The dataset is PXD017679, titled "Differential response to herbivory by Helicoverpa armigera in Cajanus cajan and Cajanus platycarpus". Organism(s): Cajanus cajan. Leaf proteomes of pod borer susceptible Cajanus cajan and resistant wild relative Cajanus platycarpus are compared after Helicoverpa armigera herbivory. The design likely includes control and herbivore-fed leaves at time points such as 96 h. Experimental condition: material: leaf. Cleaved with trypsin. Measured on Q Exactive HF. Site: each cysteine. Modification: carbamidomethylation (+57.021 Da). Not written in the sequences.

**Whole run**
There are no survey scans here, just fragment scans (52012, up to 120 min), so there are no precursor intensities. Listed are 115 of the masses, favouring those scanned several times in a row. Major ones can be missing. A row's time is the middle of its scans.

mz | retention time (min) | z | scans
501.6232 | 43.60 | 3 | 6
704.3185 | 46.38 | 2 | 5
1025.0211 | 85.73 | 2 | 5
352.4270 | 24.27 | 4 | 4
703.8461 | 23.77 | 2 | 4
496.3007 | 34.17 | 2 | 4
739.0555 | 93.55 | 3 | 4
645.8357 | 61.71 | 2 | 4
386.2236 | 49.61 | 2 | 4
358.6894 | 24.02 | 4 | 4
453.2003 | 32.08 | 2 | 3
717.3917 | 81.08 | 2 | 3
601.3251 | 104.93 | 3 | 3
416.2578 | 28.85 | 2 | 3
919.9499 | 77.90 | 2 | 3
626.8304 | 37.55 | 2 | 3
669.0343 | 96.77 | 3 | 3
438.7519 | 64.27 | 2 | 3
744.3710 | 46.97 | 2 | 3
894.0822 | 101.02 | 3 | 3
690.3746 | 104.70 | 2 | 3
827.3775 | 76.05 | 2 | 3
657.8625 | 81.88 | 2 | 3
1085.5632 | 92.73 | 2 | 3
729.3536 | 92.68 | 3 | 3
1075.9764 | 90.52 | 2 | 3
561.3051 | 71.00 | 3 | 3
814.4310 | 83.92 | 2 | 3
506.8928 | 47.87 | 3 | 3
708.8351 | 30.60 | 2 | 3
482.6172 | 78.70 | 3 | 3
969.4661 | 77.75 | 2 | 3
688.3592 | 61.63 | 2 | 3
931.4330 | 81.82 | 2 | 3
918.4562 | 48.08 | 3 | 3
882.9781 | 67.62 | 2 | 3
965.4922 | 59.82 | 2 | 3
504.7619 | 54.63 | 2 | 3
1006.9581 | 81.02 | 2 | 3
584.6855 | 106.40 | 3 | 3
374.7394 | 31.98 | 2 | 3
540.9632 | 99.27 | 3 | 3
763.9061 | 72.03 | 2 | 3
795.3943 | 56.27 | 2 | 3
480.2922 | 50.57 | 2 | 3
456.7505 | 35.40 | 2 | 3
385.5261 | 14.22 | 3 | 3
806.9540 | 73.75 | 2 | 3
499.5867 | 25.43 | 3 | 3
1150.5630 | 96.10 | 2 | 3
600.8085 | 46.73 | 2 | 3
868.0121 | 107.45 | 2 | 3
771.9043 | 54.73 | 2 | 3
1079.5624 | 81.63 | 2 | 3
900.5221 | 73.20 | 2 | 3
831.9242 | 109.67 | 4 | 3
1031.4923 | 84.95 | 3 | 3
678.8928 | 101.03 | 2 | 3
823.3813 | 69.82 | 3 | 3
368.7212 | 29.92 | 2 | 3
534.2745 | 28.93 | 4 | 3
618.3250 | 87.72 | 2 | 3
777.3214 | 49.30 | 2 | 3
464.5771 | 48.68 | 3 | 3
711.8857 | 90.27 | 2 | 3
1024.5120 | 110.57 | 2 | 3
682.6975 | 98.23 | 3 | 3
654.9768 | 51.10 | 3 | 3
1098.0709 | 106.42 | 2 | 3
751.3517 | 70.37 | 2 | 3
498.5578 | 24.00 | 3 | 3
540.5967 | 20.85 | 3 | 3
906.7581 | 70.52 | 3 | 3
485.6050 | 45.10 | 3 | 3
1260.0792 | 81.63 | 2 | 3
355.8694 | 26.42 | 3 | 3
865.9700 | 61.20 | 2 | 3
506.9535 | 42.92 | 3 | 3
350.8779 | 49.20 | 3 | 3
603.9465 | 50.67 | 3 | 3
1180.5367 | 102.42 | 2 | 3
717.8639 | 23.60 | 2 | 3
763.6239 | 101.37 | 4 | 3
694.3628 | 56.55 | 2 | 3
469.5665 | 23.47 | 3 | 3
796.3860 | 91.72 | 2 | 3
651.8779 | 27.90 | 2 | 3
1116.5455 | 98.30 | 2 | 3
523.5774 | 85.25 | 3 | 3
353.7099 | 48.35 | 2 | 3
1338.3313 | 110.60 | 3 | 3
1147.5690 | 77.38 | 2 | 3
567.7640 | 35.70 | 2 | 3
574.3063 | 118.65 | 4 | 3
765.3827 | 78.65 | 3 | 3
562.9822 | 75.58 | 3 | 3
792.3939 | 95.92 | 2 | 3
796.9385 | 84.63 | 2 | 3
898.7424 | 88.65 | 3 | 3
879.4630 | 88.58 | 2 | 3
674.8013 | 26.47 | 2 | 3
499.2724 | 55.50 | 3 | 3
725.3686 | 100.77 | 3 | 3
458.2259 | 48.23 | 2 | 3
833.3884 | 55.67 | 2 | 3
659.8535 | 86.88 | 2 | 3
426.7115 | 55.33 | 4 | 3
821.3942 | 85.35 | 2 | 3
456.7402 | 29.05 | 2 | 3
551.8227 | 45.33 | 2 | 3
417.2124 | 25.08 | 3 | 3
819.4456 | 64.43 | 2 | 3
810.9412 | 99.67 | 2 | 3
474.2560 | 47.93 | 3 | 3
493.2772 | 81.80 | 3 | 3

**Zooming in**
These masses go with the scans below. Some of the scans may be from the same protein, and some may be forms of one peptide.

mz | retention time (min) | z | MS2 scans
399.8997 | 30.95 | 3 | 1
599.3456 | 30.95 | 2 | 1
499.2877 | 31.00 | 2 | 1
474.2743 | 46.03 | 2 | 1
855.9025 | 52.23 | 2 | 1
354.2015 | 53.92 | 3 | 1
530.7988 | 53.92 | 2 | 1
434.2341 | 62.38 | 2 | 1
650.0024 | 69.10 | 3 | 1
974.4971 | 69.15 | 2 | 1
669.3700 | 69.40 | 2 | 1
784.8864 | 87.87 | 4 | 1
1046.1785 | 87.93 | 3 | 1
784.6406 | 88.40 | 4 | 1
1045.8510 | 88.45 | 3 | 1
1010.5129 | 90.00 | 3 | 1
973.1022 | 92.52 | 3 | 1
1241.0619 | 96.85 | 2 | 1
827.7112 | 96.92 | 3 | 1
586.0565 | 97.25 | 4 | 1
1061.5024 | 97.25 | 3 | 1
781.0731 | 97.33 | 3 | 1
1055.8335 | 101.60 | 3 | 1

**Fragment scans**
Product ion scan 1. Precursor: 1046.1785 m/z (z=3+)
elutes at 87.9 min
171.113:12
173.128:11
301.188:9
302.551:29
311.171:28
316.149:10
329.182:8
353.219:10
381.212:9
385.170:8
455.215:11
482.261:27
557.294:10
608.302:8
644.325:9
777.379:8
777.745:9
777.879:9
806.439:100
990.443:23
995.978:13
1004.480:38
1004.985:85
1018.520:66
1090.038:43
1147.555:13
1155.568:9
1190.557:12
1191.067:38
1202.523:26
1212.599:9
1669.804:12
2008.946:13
Peak labels: 171.113: b2 | 301.188: a4 | 311.171: b4-H2O | 316.149: SLD internal | 329.182: b4 | 381.212: y3 | 455.215: PLED internal | 482.261: y4 | 557.294: b6 | 644.325: b7 | 777.379: y14(2+) | 777.879: y14(2+) M+1 | 806.439: y7 | 1004.480: y18(2+) | 1004.985: y18(2+) M+1 | 1018.520: y9 | 1155.568: y10 | 1190.557: y22(2+) | 1212.599: y11
Hits:
1) LGASLDSISN[Deamidated]GIPLEDFGHGHPDPNLTYAK (90%)
Source protein: phosphoglucomutase (alpha-D-glucose-1,6-bisphosphate-dependent) (KK1_007636, A0A151U6T2)

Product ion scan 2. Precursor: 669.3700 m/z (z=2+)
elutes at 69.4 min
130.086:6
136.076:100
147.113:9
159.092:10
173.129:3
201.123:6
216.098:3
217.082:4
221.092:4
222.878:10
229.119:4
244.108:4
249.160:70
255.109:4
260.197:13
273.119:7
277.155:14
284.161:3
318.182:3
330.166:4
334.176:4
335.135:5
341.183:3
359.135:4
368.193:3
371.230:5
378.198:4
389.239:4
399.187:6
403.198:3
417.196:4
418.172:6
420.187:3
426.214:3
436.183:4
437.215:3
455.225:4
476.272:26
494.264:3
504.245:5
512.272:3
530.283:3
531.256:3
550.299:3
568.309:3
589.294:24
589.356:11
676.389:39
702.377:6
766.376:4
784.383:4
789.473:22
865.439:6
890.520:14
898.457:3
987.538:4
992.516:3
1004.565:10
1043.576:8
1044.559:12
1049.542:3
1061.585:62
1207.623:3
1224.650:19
Peak labels: 130.086: y1-NH3 | 136.076: imm. Y | 147.113: y1 | 173.129: LS-CO internal | 201.123: LS internal | 216.098: NT internal | 221.092: YG internal | 249.160: a2 | 255.109: GNT-H2O internal | 273.119: GNT internal | 277.155: b2 | 330.166: SE[Methyl]V internal | 334.176: b3 | 335.135: YGN internal | 371.230: y3-H2O | 389.239: y3 | 436.183: YGNT internal | 476.272: y4 | 531.256: b5-H2O | 589.356: y5 | 676.389: y6 | 789.473: y7 | 890.520: y8 | 987.538: y9-NH3 | 1004.565: y9 | 1043.576: y10-H2O | 1044.559: y10-NH3 | 1061.585: y10 | 1207.623: y11-NH3 | 1224.650: y11
Hits:
1) IYGNTLSISE[Methyl]VK (40%)
Source protein: phosphoglucomutase (alpha-D-glucose-1,6-bisphosphate-dependent) (KK1_007636, A0A151U6T2), if the peptide is right

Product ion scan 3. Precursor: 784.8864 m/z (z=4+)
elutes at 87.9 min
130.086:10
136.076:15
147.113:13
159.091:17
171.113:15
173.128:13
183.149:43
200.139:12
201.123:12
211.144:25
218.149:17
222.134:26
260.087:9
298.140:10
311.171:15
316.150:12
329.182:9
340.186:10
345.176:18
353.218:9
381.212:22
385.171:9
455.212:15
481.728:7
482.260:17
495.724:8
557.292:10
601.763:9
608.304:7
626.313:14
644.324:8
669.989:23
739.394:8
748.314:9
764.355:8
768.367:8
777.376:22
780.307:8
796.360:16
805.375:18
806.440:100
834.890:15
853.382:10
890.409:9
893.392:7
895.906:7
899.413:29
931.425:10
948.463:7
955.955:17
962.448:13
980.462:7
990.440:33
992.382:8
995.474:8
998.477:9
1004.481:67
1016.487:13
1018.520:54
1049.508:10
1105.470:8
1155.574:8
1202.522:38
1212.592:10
Same neutral mass as scan 1, in a different charge state and at about the same time. Shared peaks include scan 1's y3, y4, y7, y9, y10, y11, y14(2+) and y18(2+).
Peak labels: 130.086: y1-NH3 | 136.076: imm. Y | 147.113: y1 | 171.113: b2 | 183.149: IP-CO internal | 200.139: y2-H2O | 201.123: y2-NH3 | 211.144: IP internal | 218.149: y2 | 260.087: SN[Deamidated]G internal | 298.140: SLD-H2O internal | 311.171: b4-H2O | 316.150: SLD internal | 329.182: b4 | 340.186: PLE internal | 381.212: y3 | 455.212: PLED internal | 482.260: y4 | 557.292: b6 | 626.313: b7-H2O | 644.324: b7 | 669.989: y18(3+) | 739.394: b8-H2O | 768.367: y14-H2O(2+) | 777.376: y14(2+) | 806.440: y7 | 834.890: y15(2+) | 890.409: y16-H2O(2+) | 899.413: y16(2+) | 955.955: y17(2+) | 995.474: y18-H2O(2+) | 998.477: b11-H2O | 1004.481: y18(2+) | 1016.487: b11 | 1018.520: y9 | 1155.574: y10 | 1212.592: y11
Hits:
1) LGASLDSISN[Deamidated]GIPLEDFGHGHPDPNLTYAK (90%)
Source protein: phosphoglucomutase (alpha-D-glucose-1,6-bisphosphate-dependent) (KK1_007636, A0A151U6T2)

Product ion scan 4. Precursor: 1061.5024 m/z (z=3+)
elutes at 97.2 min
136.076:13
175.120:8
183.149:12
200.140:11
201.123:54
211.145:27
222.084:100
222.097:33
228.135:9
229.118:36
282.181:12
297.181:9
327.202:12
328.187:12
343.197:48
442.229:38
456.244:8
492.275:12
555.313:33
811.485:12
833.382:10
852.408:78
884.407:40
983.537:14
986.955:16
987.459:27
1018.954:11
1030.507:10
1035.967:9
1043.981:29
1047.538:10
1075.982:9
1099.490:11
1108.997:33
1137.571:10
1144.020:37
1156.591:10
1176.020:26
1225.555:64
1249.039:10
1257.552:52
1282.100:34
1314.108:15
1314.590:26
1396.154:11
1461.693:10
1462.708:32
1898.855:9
Peak labels: 136.076: imm. Y | 175.120: y1 | 201.123: a2 | 229.118: b2 | 327.202: LVN internal | 328.187: b3 | 442.229: b4 | 555.313: b5 | 811.485: y7-CH4SO | 852.408: y17-CH4SO(2+) | 884.407: y17(2+) | 983.537: y9-CH4SO | 986.955: y20-CH4SO(2+) | 987.459: y20-CH4SO(2+) M+1 | 1018.954: y20(2+) | 1030.507: y9-NH3 | 1043.981: y21-CH4SO(2+) | 1047.538: y9 | 1075.982: y21(2+) | 1144.020: y23-CH4SO(2+) | 1176.020: y23(2+) | 1225.555: y24-CH4SO(2+) | 1249.039: y24-NH3(2+) | 1257.552: y24(2+)
Hits:
1) DLVNILYAENGPDFGAASDGDGDRNM[Oxidation]ILGR as its M+1 isotope (90%)
Source protein: phosphoglucomutase (alpha-D-glucose-1,6-bisphosphate-dependent) (KK1_007636, A0A151U6T2)

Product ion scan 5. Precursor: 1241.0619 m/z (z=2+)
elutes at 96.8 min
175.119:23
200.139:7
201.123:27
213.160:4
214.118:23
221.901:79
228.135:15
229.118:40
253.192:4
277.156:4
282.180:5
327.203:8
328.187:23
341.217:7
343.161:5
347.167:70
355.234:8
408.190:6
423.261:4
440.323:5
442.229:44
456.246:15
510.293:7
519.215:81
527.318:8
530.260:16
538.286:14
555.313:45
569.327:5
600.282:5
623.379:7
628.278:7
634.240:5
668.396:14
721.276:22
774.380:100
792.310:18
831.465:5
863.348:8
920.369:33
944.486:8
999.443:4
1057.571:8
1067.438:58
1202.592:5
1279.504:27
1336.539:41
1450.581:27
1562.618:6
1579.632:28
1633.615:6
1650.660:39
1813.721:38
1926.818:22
Peak labels: 175.119: y1 | 200.139: NI-CO internal | 201.123: a2 | 213.160: LV internal | 214.118: VN internal | 228.135: NI internal | 229.118: b2 | 277.156: LY internal | 327.203: LVN internal | 328.187: b3 | 341.217: NIL internal | 347.167: y3 | 442.229: b4 | 519.215: y5 | 527.318: a5 | 538.286: b5-NH3 | 555.313: b5 | 634.240: y6 | 668.396: b6 | 721.276: y7 | 792.310: y8 | 831.465: b7 | 863.348: y9 | 920.369: y10 | 1067.438: y11 | 1336.539: y14 | 1450.581: y15 | 1579.632: y16 | 1650.660: y17 | 1813.721: y18 | 1926.818: y19
Hits:
1) DLVNILYAENGPDFGAASDGDGDR (99%)
Source protein: phosphoglucomutase (alpha-D-glucose-1,6-bisphosphate-dependent) (KK1_007636, A0A151U6T2)

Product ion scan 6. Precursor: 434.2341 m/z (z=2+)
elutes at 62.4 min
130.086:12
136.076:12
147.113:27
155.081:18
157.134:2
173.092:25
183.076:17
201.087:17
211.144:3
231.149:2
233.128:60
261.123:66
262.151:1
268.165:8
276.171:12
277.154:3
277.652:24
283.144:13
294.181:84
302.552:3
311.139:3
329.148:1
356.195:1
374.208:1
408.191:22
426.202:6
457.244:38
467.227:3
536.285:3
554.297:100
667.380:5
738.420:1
Peak labels: 130.086: y1-NH3 | 136.076: imm. Y | 147.113: y1 | 173.092: a2 | 183.076: b2-H2O | 201.087: b2 | 211.144: IP internal | 233.128: PY-CO internal | 261.123: PY internal | 276.171: y2-H2O | 277.154: y2-NH3 | 277.652: y4(2+) | 283.144: YF-CO internal | 294.181: y2 | 311.139: YF internal | 374.208: IPY internal | 408.191: PYF internal | 457.244: y3 | 536.285: y4-H2O | 554.297: y4 | 667.380: y5 | 738.420: y6
Hits:
1) EAIPYFK (99%)
Source protein: phosphoglucomutase (alpha-D-glucose-1,6-bisphosphate-dependent) (KK1_007636, A0A151U6T2)

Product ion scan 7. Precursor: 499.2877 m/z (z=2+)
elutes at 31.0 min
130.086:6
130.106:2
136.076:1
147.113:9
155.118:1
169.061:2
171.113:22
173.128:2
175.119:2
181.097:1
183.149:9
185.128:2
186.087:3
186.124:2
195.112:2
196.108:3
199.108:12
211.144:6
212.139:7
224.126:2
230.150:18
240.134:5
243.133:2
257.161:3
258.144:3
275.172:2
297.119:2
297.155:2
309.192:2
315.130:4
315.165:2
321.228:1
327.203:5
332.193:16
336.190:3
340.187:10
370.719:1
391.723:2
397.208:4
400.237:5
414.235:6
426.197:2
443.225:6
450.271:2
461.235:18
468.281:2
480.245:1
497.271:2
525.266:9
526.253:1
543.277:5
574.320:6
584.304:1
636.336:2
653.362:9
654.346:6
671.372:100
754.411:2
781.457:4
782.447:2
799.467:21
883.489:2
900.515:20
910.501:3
Peak labels: 130.086: y1-NH3 | 147.113: y1 | 171.113: a2 | 181.097: b2-H2O | 183.149: PI-CO internal | 186.087: GQ internal | 199.108: b2 | 211.144: PI internal | 212.139: TK-H2O internal | 230.150: TK internal | 243.133: IE internal | 257.161: y2-H2O | 258.144: y2-NH3 | 275.172: y2 | 297.119: EGQ-H2O internal | 309.192: b3-H2O | 315.130: EGQ internal | 315.165: y3-NH3 | 327.203: b3 | 332.193: y3 | 336.190: y6(2+) | 340.187: PIE internal | 391.723: y7-NH3(2+) | 397.208: PIEG internal | 400.237: y7(2+) | 443.225: y4-H2O | 461.235: y4 | 468.281: KPIE internal | 525.266: PIEGQ internal | 574.320: y5 | 653.362: y6-H2O | 654.346: y6-NH3 | 671.372: y6 | 781.457: y7-H2O | 782.447: y7-NH3 | 799.467: y7 | 883.489: y8-NH3 | 900.515: y8
Hits:
1) PTKPIEGQK (99%)
Source protein: phosphoglucomutase (alpha-D-glucose-1,6-bisphosphate-dependent) (KK1_007636, A0A151U6T2)

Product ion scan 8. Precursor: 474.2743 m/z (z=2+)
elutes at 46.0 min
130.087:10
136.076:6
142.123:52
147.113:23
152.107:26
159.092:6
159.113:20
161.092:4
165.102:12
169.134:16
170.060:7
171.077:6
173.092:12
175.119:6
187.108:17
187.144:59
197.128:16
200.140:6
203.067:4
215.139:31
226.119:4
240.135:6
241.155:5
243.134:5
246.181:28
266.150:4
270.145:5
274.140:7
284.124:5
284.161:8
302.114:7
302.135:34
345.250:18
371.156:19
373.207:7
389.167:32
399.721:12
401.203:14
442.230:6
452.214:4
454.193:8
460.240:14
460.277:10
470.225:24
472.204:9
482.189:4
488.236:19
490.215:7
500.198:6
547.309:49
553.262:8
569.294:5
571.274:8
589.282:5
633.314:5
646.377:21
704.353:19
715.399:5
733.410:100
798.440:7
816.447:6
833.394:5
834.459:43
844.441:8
Peak labels: 130.087: y1-NH3 | 147.113: y1 | 159.113: SV-CO internal | 187.108: SV internal | 187.144: a2 | 197.128: b2-H2O | 203.067: SD internal | 215.139: b2 | 246.181: y2 | 274.140: SVS internal | 284.124: VSD-H2O internal | 284.161: b3-H2O | 302.135: VSD internal | 345.250: y3 | 389.167: SVSD internal | 401.203: VSDV internal | 460.277: y4 | 547.309: y5 | 646.377: y6 | 715.399: y7-H2O | 733.410: y7 | 816.447: y8-H2O | 834.459: y8
Hits:
1) LTSVSDVVK (99%)
Source protein: phosphoglucomutase (alpha-D-glucose-1,6-bisphosphate-dependent) (KK1_007636, A0A151U6T2)

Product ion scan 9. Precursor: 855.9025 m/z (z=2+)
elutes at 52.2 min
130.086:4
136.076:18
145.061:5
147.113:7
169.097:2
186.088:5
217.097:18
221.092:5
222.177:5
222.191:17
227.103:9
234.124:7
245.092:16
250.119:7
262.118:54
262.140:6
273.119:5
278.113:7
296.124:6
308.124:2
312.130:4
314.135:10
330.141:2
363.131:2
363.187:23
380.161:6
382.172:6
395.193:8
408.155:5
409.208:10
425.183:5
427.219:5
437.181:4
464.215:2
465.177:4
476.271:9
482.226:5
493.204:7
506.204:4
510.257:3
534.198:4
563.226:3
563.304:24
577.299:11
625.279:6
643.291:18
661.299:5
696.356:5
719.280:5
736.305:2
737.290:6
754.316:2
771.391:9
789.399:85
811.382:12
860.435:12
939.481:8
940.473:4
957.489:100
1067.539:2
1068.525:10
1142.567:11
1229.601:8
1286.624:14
Peak labels: 130.086: y1-NH3 | 136.076: imm. Y | 145.061: GS internal | 147.113: y1 | 169.097: PA internal | 186.088: GQ internal | 221.092: YG internal | 227.103: PE internal | 234.124: a2 | 245.092: b2-NH3 | 250.119: NY-CO internal | 262.118: b2 | 262.140: y2 | 273.119: SGQ internal | 278.113: NY internal | 296.124: PES-H2O internal | 308.124: YGS internal | 314.135: PES internal | 330.141: GSGQ internal | 363.187: y3 | 395.193: PAPE internal | 408.155: b3-NH3 | 425.183: b3 | 427.219: PESI internal | 465.177: b4-NH3 | 476.271: y4 | 482.226: PAPES internal | 563.304: y5 | 643.291: PESITD internal | 736.305: b7-H2O | 737.290: b7-NH3 | 754.316: b7 | 771.391: y7-H2O | 789.399: y7 | 860.435: y8 | 939.481: y9-H2O | 957.489: y9 | 1067.539: y10-H2O | 1068.525: y10-NH3 | 1142.567: y11 | 1229.601: y12 | 1286.624: y13
Hits:
1) FNYGSGQPAPESITDK (99%)
Source protein: phosphoglucomutase (alpha-D-glucose-1,6-bisphosphate-dependent) (KK1_007636, A0A151U6T2)

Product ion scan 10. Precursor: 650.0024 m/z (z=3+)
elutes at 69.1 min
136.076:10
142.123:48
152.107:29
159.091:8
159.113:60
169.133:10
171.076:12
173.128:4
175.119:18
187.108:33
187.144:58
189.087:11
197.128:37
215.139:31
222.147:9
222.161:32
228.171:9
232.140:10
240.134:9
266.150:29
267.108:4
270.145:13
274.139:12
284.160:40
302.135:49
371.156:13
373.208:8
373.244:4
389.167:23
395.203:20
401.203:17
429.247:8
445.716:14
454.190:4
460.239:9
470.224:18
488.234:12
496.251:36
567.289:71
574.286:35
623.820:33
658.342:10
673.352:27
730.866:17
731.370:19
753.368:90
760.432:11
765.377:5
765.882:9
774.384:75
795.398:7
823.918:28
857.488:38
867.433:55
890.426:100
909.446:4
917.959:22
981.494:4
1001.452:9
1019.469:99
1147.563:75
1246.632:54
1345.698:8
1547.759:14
Against scan 8, the neutral mass is about 1000.45 Da heavier. Shared peaks include scan 8's b2. Shifted by that mass: scan 8's y1 to 1147.563 (y9 here), y2 to 1246.632 (y10 here), y3 to 1345.698 (y11 here), y5 to 1547.759 (y13 here).
Peak labels: 136.076: imm. Y | 159.091: imm. W | 159.113: SV-CO internal | 171.076: TS-H2O internal | 175.119: y1 | 187.108: SV internal | 187.144: a2 | 189.087: TS internal | 197.128: b2-H2O | 215.139: b2 | 228.171: VK internal | 232.140: y2 | 267.108: EH internal | 274.139: SVS internal | 284.160: b3-H2O | 302.135: VSD internal | 389.167: SVSD internal | 395.203: y3 | 401.203: VSDV internal | 445.716: y7(2+) | 496.251: y4 | 567.289: y5 | 574.286: y9(2+) | 623.820: y10(2+) | 673.352: y11(2+) | 730.866: y12(2+) | 731.370: y12(2+) M+1 | 753.368: y6 | 765.377: y13-H2O(2+) | 774.384: y13(2+) | 823.918: y14(2+) | 867.433: y15(2+) | 890.426: y7 | 909.446: y16-NH3(2+) | 917.959: y16(2+) | 1001.452: y8-H2O | 1019.469: y8 | 1147.563: y9 | 1246.632: y10 | 1345.698: y11 | 1547.759: y13
Hits:
1) LTSVSDVVKEHWATYGR (99%)
Source protein: phosphoglucomutase (alpha-D-glucose-1,6-bisphosphate-dependent) (KK1_007636, A0A151U6T2)

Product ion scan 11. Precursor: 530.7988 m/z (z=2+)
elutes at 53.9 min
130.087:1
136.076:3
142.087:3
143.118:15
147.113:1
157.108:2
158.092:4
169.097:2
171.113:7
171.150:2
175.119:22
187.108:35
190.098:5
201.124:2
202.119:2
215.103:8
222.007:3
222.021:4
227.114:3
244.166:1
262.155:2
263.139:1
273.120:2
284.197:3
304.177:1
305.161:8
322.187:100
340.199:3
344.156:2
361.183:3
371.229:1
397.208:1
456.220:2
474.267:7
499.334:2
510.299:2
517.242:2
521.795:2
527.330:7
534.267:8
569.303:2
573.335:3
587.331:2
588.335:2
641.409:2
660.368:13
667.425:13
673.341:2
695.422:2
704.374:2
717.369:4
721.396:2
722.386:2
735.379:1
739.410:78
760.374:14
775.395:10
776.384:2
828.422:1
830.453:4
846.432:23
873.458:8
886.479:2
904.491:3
Peak labels: 143.118: a2 | 157.108: y1-H2O | 158.092: y1-NH3 | 171.113: b2 | 175.119: y1 | 201.124: LS internal | 284.197: b3 | 304.177: y2-H2O | 305.161: y2-NH3 | 322.187: y2 | 371.229: b4 | 456.220: SRPD internal | 499.334: a5 | 510.299: b5-NH3 | 517.242: y4-NH3 | 521.795: p-H2O(2+) | 527.330: b5 | 534.267: y4 | 673.341: y5-NH3 | 721.396: b7-H2O | 722.386: b7-NH3 | 739.410: b7 | 760.374: y6-NH3 | 873.458: y7-NH3 | 886.479: b8
Hits:
1) GLLSRPDFR (99%)
Source protein: phosphoglucomutase (alpha-D-glucose-1,6-bisphosphate-dependent) (KK1_007636, A0A151U6T2)
Likely interfering peptide: DVADSVLADR (2+), giving 215.103: b2 | 361.183: y3 | 474.267: y4 | 573.335: y5 | 660.368: y6 | 775.395: y7 | 846.432: y8

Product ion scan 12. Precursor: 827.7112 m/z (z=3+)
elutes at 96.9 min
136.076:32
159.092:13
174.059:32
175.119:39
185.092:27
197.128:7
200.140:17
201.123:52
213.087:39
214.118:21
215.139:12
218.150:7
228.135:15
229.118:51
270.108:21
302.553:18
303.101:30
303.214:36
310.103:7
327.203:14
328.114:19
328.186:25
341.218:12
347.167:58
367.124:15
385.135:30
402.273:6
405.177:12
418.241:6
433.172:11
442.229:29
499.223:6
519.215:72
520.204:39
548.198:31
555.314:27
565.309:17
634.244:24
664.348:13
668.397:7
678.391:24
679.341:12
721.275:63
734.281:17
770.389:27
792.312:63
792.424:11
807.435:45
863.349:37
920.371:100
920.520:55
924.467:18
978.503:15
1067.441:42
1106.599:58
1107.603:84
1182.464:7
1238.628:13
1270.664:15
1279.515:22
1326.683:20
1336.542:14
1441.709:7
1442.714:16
The same neutral mass as scan 5, at another charge and at about the same time. Shared peaks include scan 5's y5, y6, y7, y8, y9, y10, y11 and y14.
Peak labels: 136.076: imm. Y | 175.119: y1 | 185.092: PD-CO internal | 200.140: NI-CO internal | 201.123: a2 | 213.087: PD internal | 214.118: VN internal | 228.135: NI internal | 229.118: b2 | 270.108: GPD internal | 327.203: LVN internal | 328.186: b3 | 341.218: NIL internal | 347.167: y3 | 442.229: b4 | 519.215: y5 | 555.314: b5 | 634.244: y6 | 668.397: b6 | 721.275: y7 | 792.312: y8 | 863.349: y9 | 920.371: y10 | 1067.441: y11 | 1182.464: y12 | 1279.515: y13 | 1336.542: y14
Hits:
1) DLVNILYAENGPDFGAASDGDGDR (99%)
Source protein: phosphoglucomutase (alpha-D-glucose-1,6-bisphosphate-dependent) (KK1_007636, A0A151U6T2)

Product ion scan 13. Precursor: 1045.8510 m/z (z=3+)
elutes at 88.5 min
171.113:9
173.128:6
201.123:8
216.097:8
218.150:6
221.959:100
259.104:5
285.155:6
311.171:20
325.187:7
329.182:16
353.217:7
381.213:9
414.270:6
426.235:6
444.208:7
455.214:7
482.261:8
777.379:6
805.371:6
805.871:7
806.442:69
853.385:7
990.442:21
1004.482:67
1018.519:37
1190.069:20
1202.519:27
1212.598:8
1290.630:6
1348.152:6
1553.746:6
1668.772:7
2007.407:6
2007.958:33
Relative to scan 1, this peptide measures about 0.98 Da lighter. Shared peaks include scan 1's b4, y3, y4, y7, y9, y11, y14(2+) and y18(2+). Moved by the same mass, divided by the ion's charge: scan 1's y22(2+) to 1190.069.
Peak labels: 171.113: b2 | 201.123: y2-NH3 | 216.097: GAS internal | 218.150: y2 | 259.104: SNG internal | 285.155: NGI internal | 311.171: b4-H2O | 325.187: PNL internal | 329.182: b4 | 381.213: y3 | 426.235: PNLT internal | 455.214: PLED internal | 482.261: y4 | 777.379: y14(2+) | 806.442: y7 | 1004.482: y18(2+) | 1018.519: y9 | 1190.069: y22(2+) | 1212.598: y11 | 1553.746: y14 | 1668.772: y15 | 2007.958: y18
Hits:
1) LGASLDSISNGIPLEDFGHGHPDPNLTYAK (90%)
Source protein: phosphoglucomutase (alpha-D-glucose-1,6-bisphosphate-dependent) (KK1_007636, A0A151U6T2)

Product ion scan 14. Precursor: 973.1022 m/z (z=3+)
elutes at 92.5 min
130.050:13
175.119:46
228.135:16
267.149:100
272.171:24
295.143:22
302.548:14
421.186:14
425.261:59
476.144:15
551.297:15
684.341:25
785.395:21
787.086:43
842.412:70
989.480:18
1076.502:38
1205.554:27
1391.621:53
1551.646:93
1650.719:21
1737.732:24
Peak labels: 175.119: y1 | 228.135: NL internal | 267.149: a2 | 295.143: b2 | 425.261: y3 | 476.144: CGEE internal | 684.341: y6 | 785.395: y7 | 842.412: y8 | 989.480: y9 | 1076.502: y10 | 1205.554: y11 | 1391.621: y13 | 1551.646: y14 | 1650.719: y15
Hits:
1) FFGNLMDAGNLSVCGEESFGTGSDHIR (99%)
Source protein: phosphoglucomutase (alpha-D-glucose-1,6-bisphosphate-dependent) (KK1_007636, A0A151U6T2)

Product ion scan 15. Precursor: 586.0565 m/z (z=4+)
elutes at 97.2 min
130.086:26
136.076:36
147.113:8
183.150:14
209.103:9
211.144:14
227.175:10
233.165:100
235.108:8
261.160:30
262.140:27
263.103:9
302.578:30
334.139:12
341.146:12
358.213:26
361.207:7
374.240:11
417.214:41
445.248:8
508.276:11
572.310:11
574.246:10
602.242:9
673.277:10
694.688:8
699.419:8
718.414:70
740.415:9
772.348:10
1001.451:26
Peak labels: 130.086: y1-NH3 | 136.076: imm. Y | 147.113: y1 | 183.150: PI-CO internal | 209.103: HA internal | 211.144: PI internal | 233.165: a2 | 235.108: AY internal | 261.160: b2 | 262.140: y2 | 263.103: FD internal | 334.139: FDA internal | 358.213: PIF internal | 361.207: y3 | 508.276: y4 | 572.310: PIFVD internal | 718.414: y6 | 740.415: y14(2+)
Hits:
1) FIFDAMHAVTGAYAKPIFVDK (90%)
Source protein: phosphoglucomutase (alpha-D-glucose-1,6-bisphosphate-dependent) (KK1_007636, A0A151U6T2)

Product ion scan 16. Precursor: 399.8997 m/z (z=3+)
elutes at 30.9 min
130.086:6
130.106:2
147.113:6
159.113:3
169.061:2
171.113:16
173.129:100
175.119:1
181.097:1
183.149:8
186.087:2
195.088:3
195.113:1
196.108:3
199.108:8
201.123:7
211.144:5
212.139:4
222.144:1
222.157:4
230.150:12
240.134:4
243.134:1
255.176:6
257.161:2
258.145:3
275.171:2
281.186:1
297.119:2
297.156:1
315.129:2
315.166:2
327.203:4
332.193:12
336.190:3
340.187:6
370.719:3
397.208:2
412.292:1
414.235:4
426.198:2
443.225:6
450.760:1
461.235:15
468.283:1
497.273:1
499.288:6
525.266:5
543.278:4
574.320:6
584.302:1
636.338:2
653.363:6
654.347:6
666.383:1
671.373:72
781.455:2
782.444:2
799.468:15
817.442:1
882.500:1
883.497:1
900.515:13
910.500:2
Compared with scan 7, this peptide measures about 200.12 Da heavier. Shared peaks include that scan's y2, y3, y4, y5, y6, y6(2+), y7 and y8.
Peak labels: 130.086: y1-NH3 | 147.113: y1 | 171.113: PT-CO internal | 173.129: a2 | 181.097: PT-H2O internal | 183.149: IP-CO internal | 186.087: GQ internal | 199.108: PT internal | 201.123: b2 | 211.144: IP internal | 212.139: TK-H2O internal | 230.150: TK internal | 243.134: IE internal | 257.161: y2-H2O | 258.145: y2-NH3 | 275.171: y2 | 297.119: EGQ-H2O internal | 315.129: EGQ internal | 315.166: y3-NH3 | 327.203: PTK internal | 332.193: y3 | 336.190: y6(2+) | 340.187: PIE internal | 397.208: PIEG internal | 443.225: y4-H2O | 450.760: y8(2+) | 461.235: y4 | 468.283: KPIE internal | 499.288: y9(2+) | 525.266: PIEGQ internal | 574.320: y5 | 653.363: y6-H2O | 654.347: y6-NH3 | 666.383: PTKPIE internal | 671.373: y6 | 781.455: y7-H2O | 782.444: y7-NH3 | 799.468: y7 | 882.500: y8-H2O | 883.497: y8-NH3 | 900.515: y8
Hits:
1) SIPTKPIEGQK (99%)
Source protein: phosphoglucomutase (alpha-D-glucose-1,6-bisphosphate-dependent) (KK1_007636, A0A151U6T2)

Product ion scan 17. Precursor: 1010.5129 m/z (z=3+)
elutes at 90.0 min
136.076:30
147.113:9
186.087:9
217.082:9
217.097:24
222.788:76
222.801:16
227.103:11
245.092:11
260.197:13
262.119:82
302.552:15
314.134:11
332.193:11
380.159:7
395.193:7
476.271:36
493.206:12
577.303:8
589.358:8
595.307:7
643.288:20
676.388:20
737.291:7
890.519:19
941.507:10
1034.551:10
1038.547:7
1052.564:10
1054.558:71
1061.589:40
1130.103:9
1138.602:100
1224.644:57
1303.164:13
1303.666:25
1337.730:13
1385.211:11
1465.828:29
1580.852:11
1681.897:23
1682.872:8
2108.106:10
Peak labels: 136.076: imm. Y | 147.113: y1 | 186.087: GQ internal | 217.082: ES internal | 227.103: PE internal | 245.092: b2-NH3 | 262.119: b2 | 314.134: PES internal | 395.193: PAPE internal | 476.271: y4 | 589.358: y5 | 595.307: PAPESI internal | 643.288: PESITD internal | 676.388: y6 | 737.291: b7-NH3 | 890.519: y8 | 941.507: y17(2+) | 1054.558: y19(2+) | 1061.589: y10 | 1138.602: y21(2+) | 1224.644: y11 | 1303.164: y25(2+) | 1303.666: y25(2+) M+1 | 1337.730: y12 | 1465.828: y13 | 1580.852: y14 | 1681.897: y15 | 2108.106: y19
Hits:
1) FNYGSGQPAPESITDKIYGNTLSISE[Methyl]VK (40%)
2) FNYGSGQPAPESITDKIYGNTLSISEVK[Methyl] (20%)
The doubt is over which residue is modified.
Source protein: phosphoglucomutase (alpha-D-glucose-1,6-bisphosphate-dependent) (KK1_007636, A0A151U6T2), if the peptide is right

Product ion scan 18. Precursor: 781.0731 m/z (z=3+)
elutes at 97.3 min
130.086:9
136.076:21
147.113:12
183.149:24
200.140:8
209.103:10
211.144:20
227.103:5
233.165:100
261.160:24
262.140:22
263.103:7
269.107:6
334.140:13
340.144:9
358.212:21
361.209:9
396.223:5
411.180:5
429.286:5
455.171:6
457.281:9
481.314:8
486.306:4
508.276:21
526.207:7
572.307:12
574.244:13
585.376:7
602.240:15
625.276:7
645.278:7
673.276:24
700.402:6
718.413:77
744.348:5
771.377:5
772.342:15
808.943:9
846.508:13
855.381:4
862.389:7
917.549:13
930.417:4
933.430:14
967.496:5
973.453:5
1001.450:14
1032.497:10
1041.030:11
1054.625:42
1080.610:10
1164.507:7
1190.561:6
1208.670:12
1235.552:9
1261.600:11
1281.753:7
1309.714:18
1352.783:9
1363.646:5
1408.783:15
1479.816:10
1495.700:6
Same neutral mass as scan 15, in a different charge state and at about the same time. The peaks in common include that scan's b2, y1, y2, y3, y4 and y6.
Peak labels: 130.086: y1-NH3 | 136.076: imm. Y | 147.113: y1 | 183.149: PI-CO internal | 200.140: AK internal | 209.103: HA internal | 211.144: PI internal | 233.165: a2 | 261.160: b2 | 262.140: y2 | 263.103: FD internal | 269.107: MH internal | 334.140: FDA internal | 340.144: AMH internal | 358.212: PIF internal | 361.209: y3 | 411.180: AMHA internal | 455.171: DAMH internal | 457.281: PIFV internal | 486.306: KPIF internal | 508.276: y4 | 572.307: PIFVD internal | 700.402: y6-H2O | 718.413: y6 | 808.943: y15(2+) | 846.508: y7 | 862.389: b7 | 917.549: y8 | 933.430: b8 | 967.496: y18(2+) | 1032.497: b9 | 1041.030: y19(2+) | 1080.610: y9 | 1190.561: b11 | 1208.670: y11 | 1261.600: b12 | 1309.714: y12 | 1408.783: y13 | 1479.816: y14 | 1495.700: b14
Hits:
1) FIFDAMHAVTGAYAKPIFVDK (99%)
Source protein: phosphoglucomutase (alpha-D-glucose-1,6-bisphosphate-dependent) (KK1_007636, A0A151U6T2)

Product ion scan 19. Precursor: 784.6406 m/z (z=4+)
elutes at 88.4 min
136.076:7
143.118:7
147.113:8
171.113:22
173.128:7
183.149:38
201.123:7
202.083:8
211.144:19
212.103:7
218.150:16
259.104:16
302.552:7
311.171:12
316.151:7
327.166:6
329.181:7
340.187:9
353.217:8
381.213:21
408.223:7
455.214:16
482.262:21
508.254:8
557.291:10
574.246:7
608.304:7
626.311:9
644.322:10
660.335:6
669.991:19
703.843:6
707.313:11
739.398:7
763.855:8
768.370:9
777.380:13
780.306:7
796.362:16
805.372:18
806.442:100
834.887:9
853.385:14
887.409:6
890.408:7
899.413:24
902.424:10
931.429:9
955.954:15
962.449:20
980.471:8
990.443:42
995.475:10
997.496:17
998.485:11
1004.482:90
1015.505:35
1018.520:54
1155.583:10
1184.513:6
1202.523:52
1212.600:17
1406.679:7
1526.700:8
The same neutral mass as scan 13, in a different charge state and at about the same time. Shared peaks include that scan's y2, y3, y4, y7, y9, y11, y14(2+) and y18(2+).
Peak labels: 136.076: imm. Y | 143.118: a2 | 147.113: y1 | 171.113: b2 | 183.149: IP-CO internal | 201.123: y2-NH3 | 202.083: SN internal | 211.144: IP internal | 212.103: PN internal | 218.150: y2 | 259.104: SNG internal | 311.171: b4-H2O | 316.151: SLD internal | 329.181: b4 | 340.187: PLE internal | 381.213: y3 | 455.214: PLED internal | 482.262: y4 | 557.291: b6 | 626.311: b7-H2O | 644.322: b7 | 660.335: PNLTYA internal | 669.991: y18(3+) | 703.843: y13(2+) | 739.398: b8-H2O | 768.370: y14-H2O(2+) | 777.380: y14(2+) | 806.442: y7 | 834.887: y15(2+) | 890.408: y16-H2O(2+) | 899.413: y16(2+) | 955.954: y17(2+) | 995.475: y18-H2O(2+) | 997.496: b11-H2O | 998.485: b11-NH3 | 1004.482: y18(2+) | 1015.505: b11 | 1018.520: y9 | 1155.583: y10 | 1212.600: y11 | 1406.679: y13
Hits:
1) LGASLDSISNGIPLEDFGHGHPDPNLTYAK (99%)
Source protein: phosphoglucomutase (alpha-D-glucose-1,6-bisphosphate-dependent) (KK1_007636, A0A151U6T2)

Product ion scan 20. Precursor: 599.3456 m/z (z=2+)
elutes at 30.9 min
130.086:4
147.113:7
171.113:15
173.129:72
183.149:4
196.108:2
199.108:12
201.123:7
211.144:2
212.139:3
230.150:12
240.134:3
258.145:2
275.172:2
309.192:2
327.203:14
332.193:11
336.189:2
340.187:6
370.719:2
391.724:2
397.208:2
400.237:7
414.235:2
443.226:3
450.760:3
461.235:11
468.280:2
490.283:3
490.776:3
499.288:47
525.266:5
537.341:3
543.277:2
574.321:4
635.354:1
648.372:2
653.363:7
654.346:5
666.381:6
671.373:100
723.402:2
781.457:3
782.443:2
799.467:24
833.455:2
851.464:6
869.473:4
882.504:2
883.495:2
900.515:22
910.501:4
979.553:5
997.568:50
The same neutral mass as scan 16, at another charge and at about the same time. The peaks in common include that scan's y4, y5, y6, y6(2+), y7, y8, y8(2+) and y9(2+).
Peak labels: 130.086: y1-NH3 | 147.113: y1 | 171.113: PT-CO internal | 173.129: a2 | 183.149: IP-CO internal | 199.108: PT internal | 201.123: b2 | 211.144: IP internal | 212.139: TK-H2O internal | 230.150: TK internal | 258.145: y2-NH3 | 275.172: y2 | 309.192: PTK-H2O internal | 327.203: PTK internal | 332.193: y3 | 336.189: y6(2+) | 340.187: PIE internal | 391.724: y7-NH3(2+) | 397.208: PIEG internal | 400.237: y7(2+) | 443.226: y4-H2O | 450.760: y8(2+) | 461.235: y4 | 468.280: KPIE internal | 490.283: y9-H2O(2+) | 490.776: y9-NH3(2+) | 499.288: y9(2+) | 525.266: PIEGQ internal | 537.341: PTKPI internal | 574.321: y5 | 653.363: y6-H2O | 654.346: y6-NH3 | 666.381: PTKPIE internal | 671.373: y6 | 781.457: y7-H2O | 782.443: y7-NH3 | 799.467: y7 | 882.504: y8-H2O | 883.495: y8-NH3 | 900.515: y8 | 979.553: y9-H2O | 997.568: y9
Hits:
1) SIPTKPIEGQK (99%)
Source protein: phosphoglucomutase (alpha-D-glucose-1,6-bisphosphate-dependent) (KK1_007636, A0A151U6T2)

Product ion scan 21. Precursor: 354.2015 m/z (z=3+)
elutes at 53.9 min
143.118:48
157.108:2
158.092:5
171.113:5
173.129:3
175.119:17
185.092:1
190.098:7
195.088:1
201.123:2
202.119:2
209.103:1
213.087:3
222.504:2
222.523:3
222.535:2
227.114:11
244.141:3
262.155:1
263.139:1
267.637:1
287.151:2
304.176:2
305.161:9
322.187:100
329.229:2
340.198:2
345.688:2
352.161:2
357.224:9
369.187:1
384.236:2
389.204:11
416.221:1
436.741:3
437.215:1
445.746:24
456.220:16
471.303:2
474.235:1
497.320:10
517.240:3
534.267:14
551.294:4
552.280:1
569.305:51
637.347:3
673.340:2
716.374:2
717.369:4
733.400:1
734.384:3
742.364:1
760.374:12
The same neutral mass as scan 11, at another charge and at about the same time. Recurring here: that scan's b2, y1, y2 and y4.
Peak labels: 143.118: a2 | 157.108: y1-H2O | 158.092: y1-NH3 | 171.113: b2 | 173.129: LS-CO internal | 175.119: y1 | 185.092: PD-CO internal | 201.123: LS internal | 213.087: PD internal | 244.141: SR internal | 267.637: y4(2+) | 304.176: y2-H2O | 305.161: y2-NH3 | 322.187: y2 | 345.688: y5(2+) | 357.224: LSR internal | 369.187: RPD internal | 389.204: y6(2+) | 436.741: y7-H2O(2+) | 437.215: y3 | 445.746: y7(2+) | 456.220: SRPD internal | 517.240: y4-NH3 | 534.267: y4 | 673.340: y5-NH3 | 760.374: y6-NH3
Hits:
1) GLLSRPDFR (99%)
Source protein: phosphoglucomutase (alpha-D-glucose-1,6-bisphosphate-dependent) (KK1_007636, A0A151U6T2)

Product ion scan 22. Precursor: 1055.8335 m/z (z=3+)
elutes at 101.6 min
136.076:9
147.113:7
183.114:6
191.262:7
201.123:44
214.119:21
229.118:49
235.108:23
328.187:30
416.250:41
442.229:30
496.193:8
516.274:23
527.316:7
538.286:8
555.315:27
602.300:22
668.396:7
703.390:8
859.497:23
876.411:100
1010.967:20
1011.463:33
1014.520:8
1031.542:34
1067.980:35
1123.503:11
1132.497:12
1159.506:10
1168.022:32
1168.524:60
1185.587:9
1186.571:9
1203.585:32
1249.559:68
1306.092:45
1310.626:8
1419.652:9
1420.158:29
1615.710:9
Against scan 12, this peptide measures about 684.37 Da heavier. The peaks in common include that scan's b2, b3, b4, b5 and b6. Moved by the same mass: scan 12's y1 to 859.497 (y7 here), y5 to 1203.585 (y11 here).
Peak labels: 136.076: imm. Y | 201.123: a2 | 214.119: VN internal | 229.118: b2 | 235.108: YA internal | 328.187: b3 | 442.229: b4 | 516.274: y9(2+) | 527.316: a5 | 538.286: b5-NH3 | 555.315: b5 | 602.300: y11(2+) | 668.396: b6 | 703.390: y6 | 859.497: y7 | 876.411: y17(2+) | 1010.967: y20(2+) | 1011.463: y20(2+) M+1 | 1014.520: b9-NH3 | 1031.542: b9 | 1067.980: y21(2+) | 1123.503: y22-H2O(2+) | 1132.497: y22(2+) | 1159.506: y23-NH3(2+) | 1168.022: y23(2+) | 1168.524: y23(2+) M+1 | 1185.587: b11-NH3 | 1186.571: y11-NH3 | 1203.585: y11 | 1249.559: y24(2+) | 1306.092: y25(2+) | 1419.652: y27(2+) | 1420.158: y27(2+) M+1
Hits:
1) DLVNILYAENGPDFGAASDGDGDRNMILGR (90%)
Source protein: phosphoglucomutase (alpha-D-glucose-1,6-bisphosphate-dependent) (KK1_007636, A0A151U6T2)

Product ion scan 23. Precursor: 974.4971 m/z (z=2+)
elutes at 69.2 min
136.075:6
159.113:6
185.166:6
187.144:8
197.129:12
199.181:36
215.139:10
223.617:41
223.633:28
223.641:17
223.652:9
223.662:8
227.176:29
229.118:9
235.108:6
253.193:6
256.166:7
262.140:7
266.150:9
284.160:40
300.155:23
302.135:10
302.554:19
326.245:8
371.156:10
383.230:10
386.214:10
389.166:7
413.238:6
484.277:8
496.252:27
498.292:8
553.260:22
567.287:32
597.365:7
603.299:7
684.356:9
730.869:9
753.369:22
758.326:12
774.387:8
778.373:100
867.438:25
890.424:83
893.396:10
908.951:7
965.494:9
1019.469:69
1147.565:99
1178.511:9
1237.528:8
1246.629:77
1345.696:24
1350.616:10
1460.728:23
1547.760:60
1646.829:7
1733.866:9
Same neutral mass as scan 10, at another charge and at about the same time. Recurring here: that scan's y8, y9, y10, y11, y12(2+), y13, y13(2+) and y15(2+).
Peak labels: 136.075: imm. Y | 187.144: a2 | 197.129: b2-H2O | 215.139: b2 | 284.160: b3-H2O | 302.135: VSD internal | 383.230: b4-H2O | 389.166: SVSD internal | 496.252: y4 | 567.287: y5 | 603.299: b6 | 684.356: b7-H2O | 730.869: y12(2+) | 753.369: y6 | 774.387: y13(2+) | 867.438: y15(2+) | 890.424: y7 | 908.951: y16-H2O(2+) | 965.494: p-H2O(2+) | 1019.469: y8 | 1147.565: y9 | 1246.629: y10 | 1345.696: y11 | 1460.728: y12 | 1547.760: y13 | 1646.829: y14 | 1733.866: y15
Hits:
1) LTSVSDVVKEHWATYGR (99%)
Source protein: phosphoglucomutase (alpha-D-glucose-1,6-bisphosphate-dependent) (KK1_007636, A0A151U6T2)

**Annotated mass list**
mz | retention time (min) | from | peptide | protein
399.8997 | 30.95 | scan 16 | SIPTKPIEGQK | phosphoglucomutase (alpha-D-glucose-1,6-bisphosphate-dependent) (A0A151U6T2)
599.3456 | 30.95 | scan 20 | SIPTKPIEGQK | phosphoglucomutase (alpha-D-glucose-1,6-bisphosphate-dependent) (A0A151U6T2)
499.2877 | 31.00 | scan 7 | PTKPIEGQK | phosphoglucomutase (alpha-D-glucose-1,6-bisphosphate-dependent) (A0A151U6T2)
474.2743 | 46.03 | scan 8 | LTSVSDVVK | phosphoglucomutase (alpha-D-glucose-1,6-bisphosphate-dependent) (A0A151U6T2)
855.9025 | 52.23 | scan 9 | FNYGSGQPAPESITDK | phosphoglucomutase (alpha-D-glucose-1,6-bisphosphate-dependent) (A0A151U6T2)
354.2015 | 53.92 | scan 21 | GLLSRPDFR | phosphoglucomutase (alpha-D-glucose-1,6-bisphosphate-dependent) (A0A151U6T2)
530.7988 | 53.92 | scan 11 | GLLSRPDFR | phosphoglucomutase (alpha-D-glucose-1,6-bisphosphate-dependent) (A0A151U6T2)
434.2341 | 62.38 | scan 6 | EAIPYFK | phosphoglucomutase (alpha-D-glucose-1,6-bisphosphate-dependent) (A0A151U6T2)
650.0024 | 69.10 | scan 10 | LTSVSDVVKEHWATYGR | phosphoglucomutase (alpha-D-glucose-1,6-bisphosphate-dependent) (A0A151U6T2)
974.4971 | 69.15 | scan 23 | LTSVSDVVKEHWATYGR | phosphoglucomutase (alpha-D-glucose-1,6-bisphosphate-dependent) (A0A151U6T2)
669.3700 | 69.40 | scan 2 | IYGNTLSISE[Methyl]VK (only a guess) | phosphoglucomutase (alpha-D-glucose-1,6-bisphosphate-dependent) (A0A151U6T2), if the peptide is right
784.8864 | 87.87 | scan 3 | LGASLDSISN[Deamidated]GIPLEDFGHGHPDPNLTYAK | phosphoglucomutase (alpha-D-glucose-1,6-bisphosphate-dependent) (A0A151U6T2)
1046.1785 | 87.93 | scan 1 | LGASLDSISN[Deamidated]GIPLEDFGHGHPDPNLTYAK | phosphoglucomutase (alpha-D-glucose-1,6-bisphosphate-dependent) (A0A151U6T2)
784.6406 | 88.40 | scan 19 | LGASLDSISNGIPLEDFGHGHPDPNLTYAK | phosphoglucomutase (alpha-D-glucose-1,6-bisphosphate-dependent) (A0A151U6T2)
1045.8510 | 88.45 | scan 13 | LGASLDSISNGIPLEDFGHGHPDPNLTYAK | phosphoglucomutase (alpha-D-glucose-1,6-bisphosphate-dependent) (A0A151U6T2)
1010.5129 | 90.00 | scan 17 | FNYGSGQPAPESITDKIYGNTLSISE[Methyl]VK (only a guess) | phosphoglucomutase (alpha-D-glucose-1,6-bisphosphate-dependent) (A0A151U6T2), if the peptide is right
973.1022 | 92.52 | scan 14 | FFGNLMDAGNLSVCGEESFGTGSDHIR | phosphoglucomutase (alpha-D-glucose-1,6-bisphosphate-dependent) (A0A151U6T2)
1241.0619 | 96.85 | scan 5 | DLVNILYAENGPDFGAASDGDGDR | phosphoglucomutase (alpha-D-glucose-1,6-bisphosphate-dependent) (A0A151U6T2)
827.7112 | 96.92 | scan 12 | DLVNILYAENGPDFGAASDGDGDR | phosphoglucomutase (alpha-D-glucose-1,6-bisphosphate-dependent) (A0A151U6T2)
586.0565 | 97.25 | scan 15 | FIFDAMHAVTGAYAKPIFVDK | phosphoglucomutase (alpha-D-glucose-1,6-bisphosphate-dependent) (A0A151U6T2)
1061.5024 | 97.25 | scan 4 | DLVNILYAENGPDFGAASDGDGDRNM[Oxidation]ILGR as its M+1 isotope | phosphoglucomutase (alpha-D-glucose-1,6-bisphosphate-dependent) (A0A151U6T2)
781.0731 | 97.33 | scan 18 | FIFDAMHAVTGAYAKPIFVDK | phosphoglucomutase (alpha-D-glucose-1,6-bisphosphate-dependent) (A0A151U6T2)
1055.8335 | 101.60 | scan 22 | DLVNILYAENGPDFGAASDGDGDRNMILGR | phosphoglucomutase (alpha-D-glucose-1,6-bisphosphate-dependent) (A0A151U6T2)

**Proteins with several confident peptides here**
- Scans 1, 3, 4, 5, 6, 7, 8, 9, 10, 11, 12, 13, 14, 15, 16, 18, 19, 20, 21, 22 and 23: 12 peptides of phosphoglucomutase (alpha-D-glucose-1,6-bisphosphate-dependent) (KK1_007636, A0A151U6T2). These scans cover residues 76-86, 200-215, 273-362, 381-387, 430-456 and 484-500 of its 635 residues. Scans 2 and 17 may belong here too.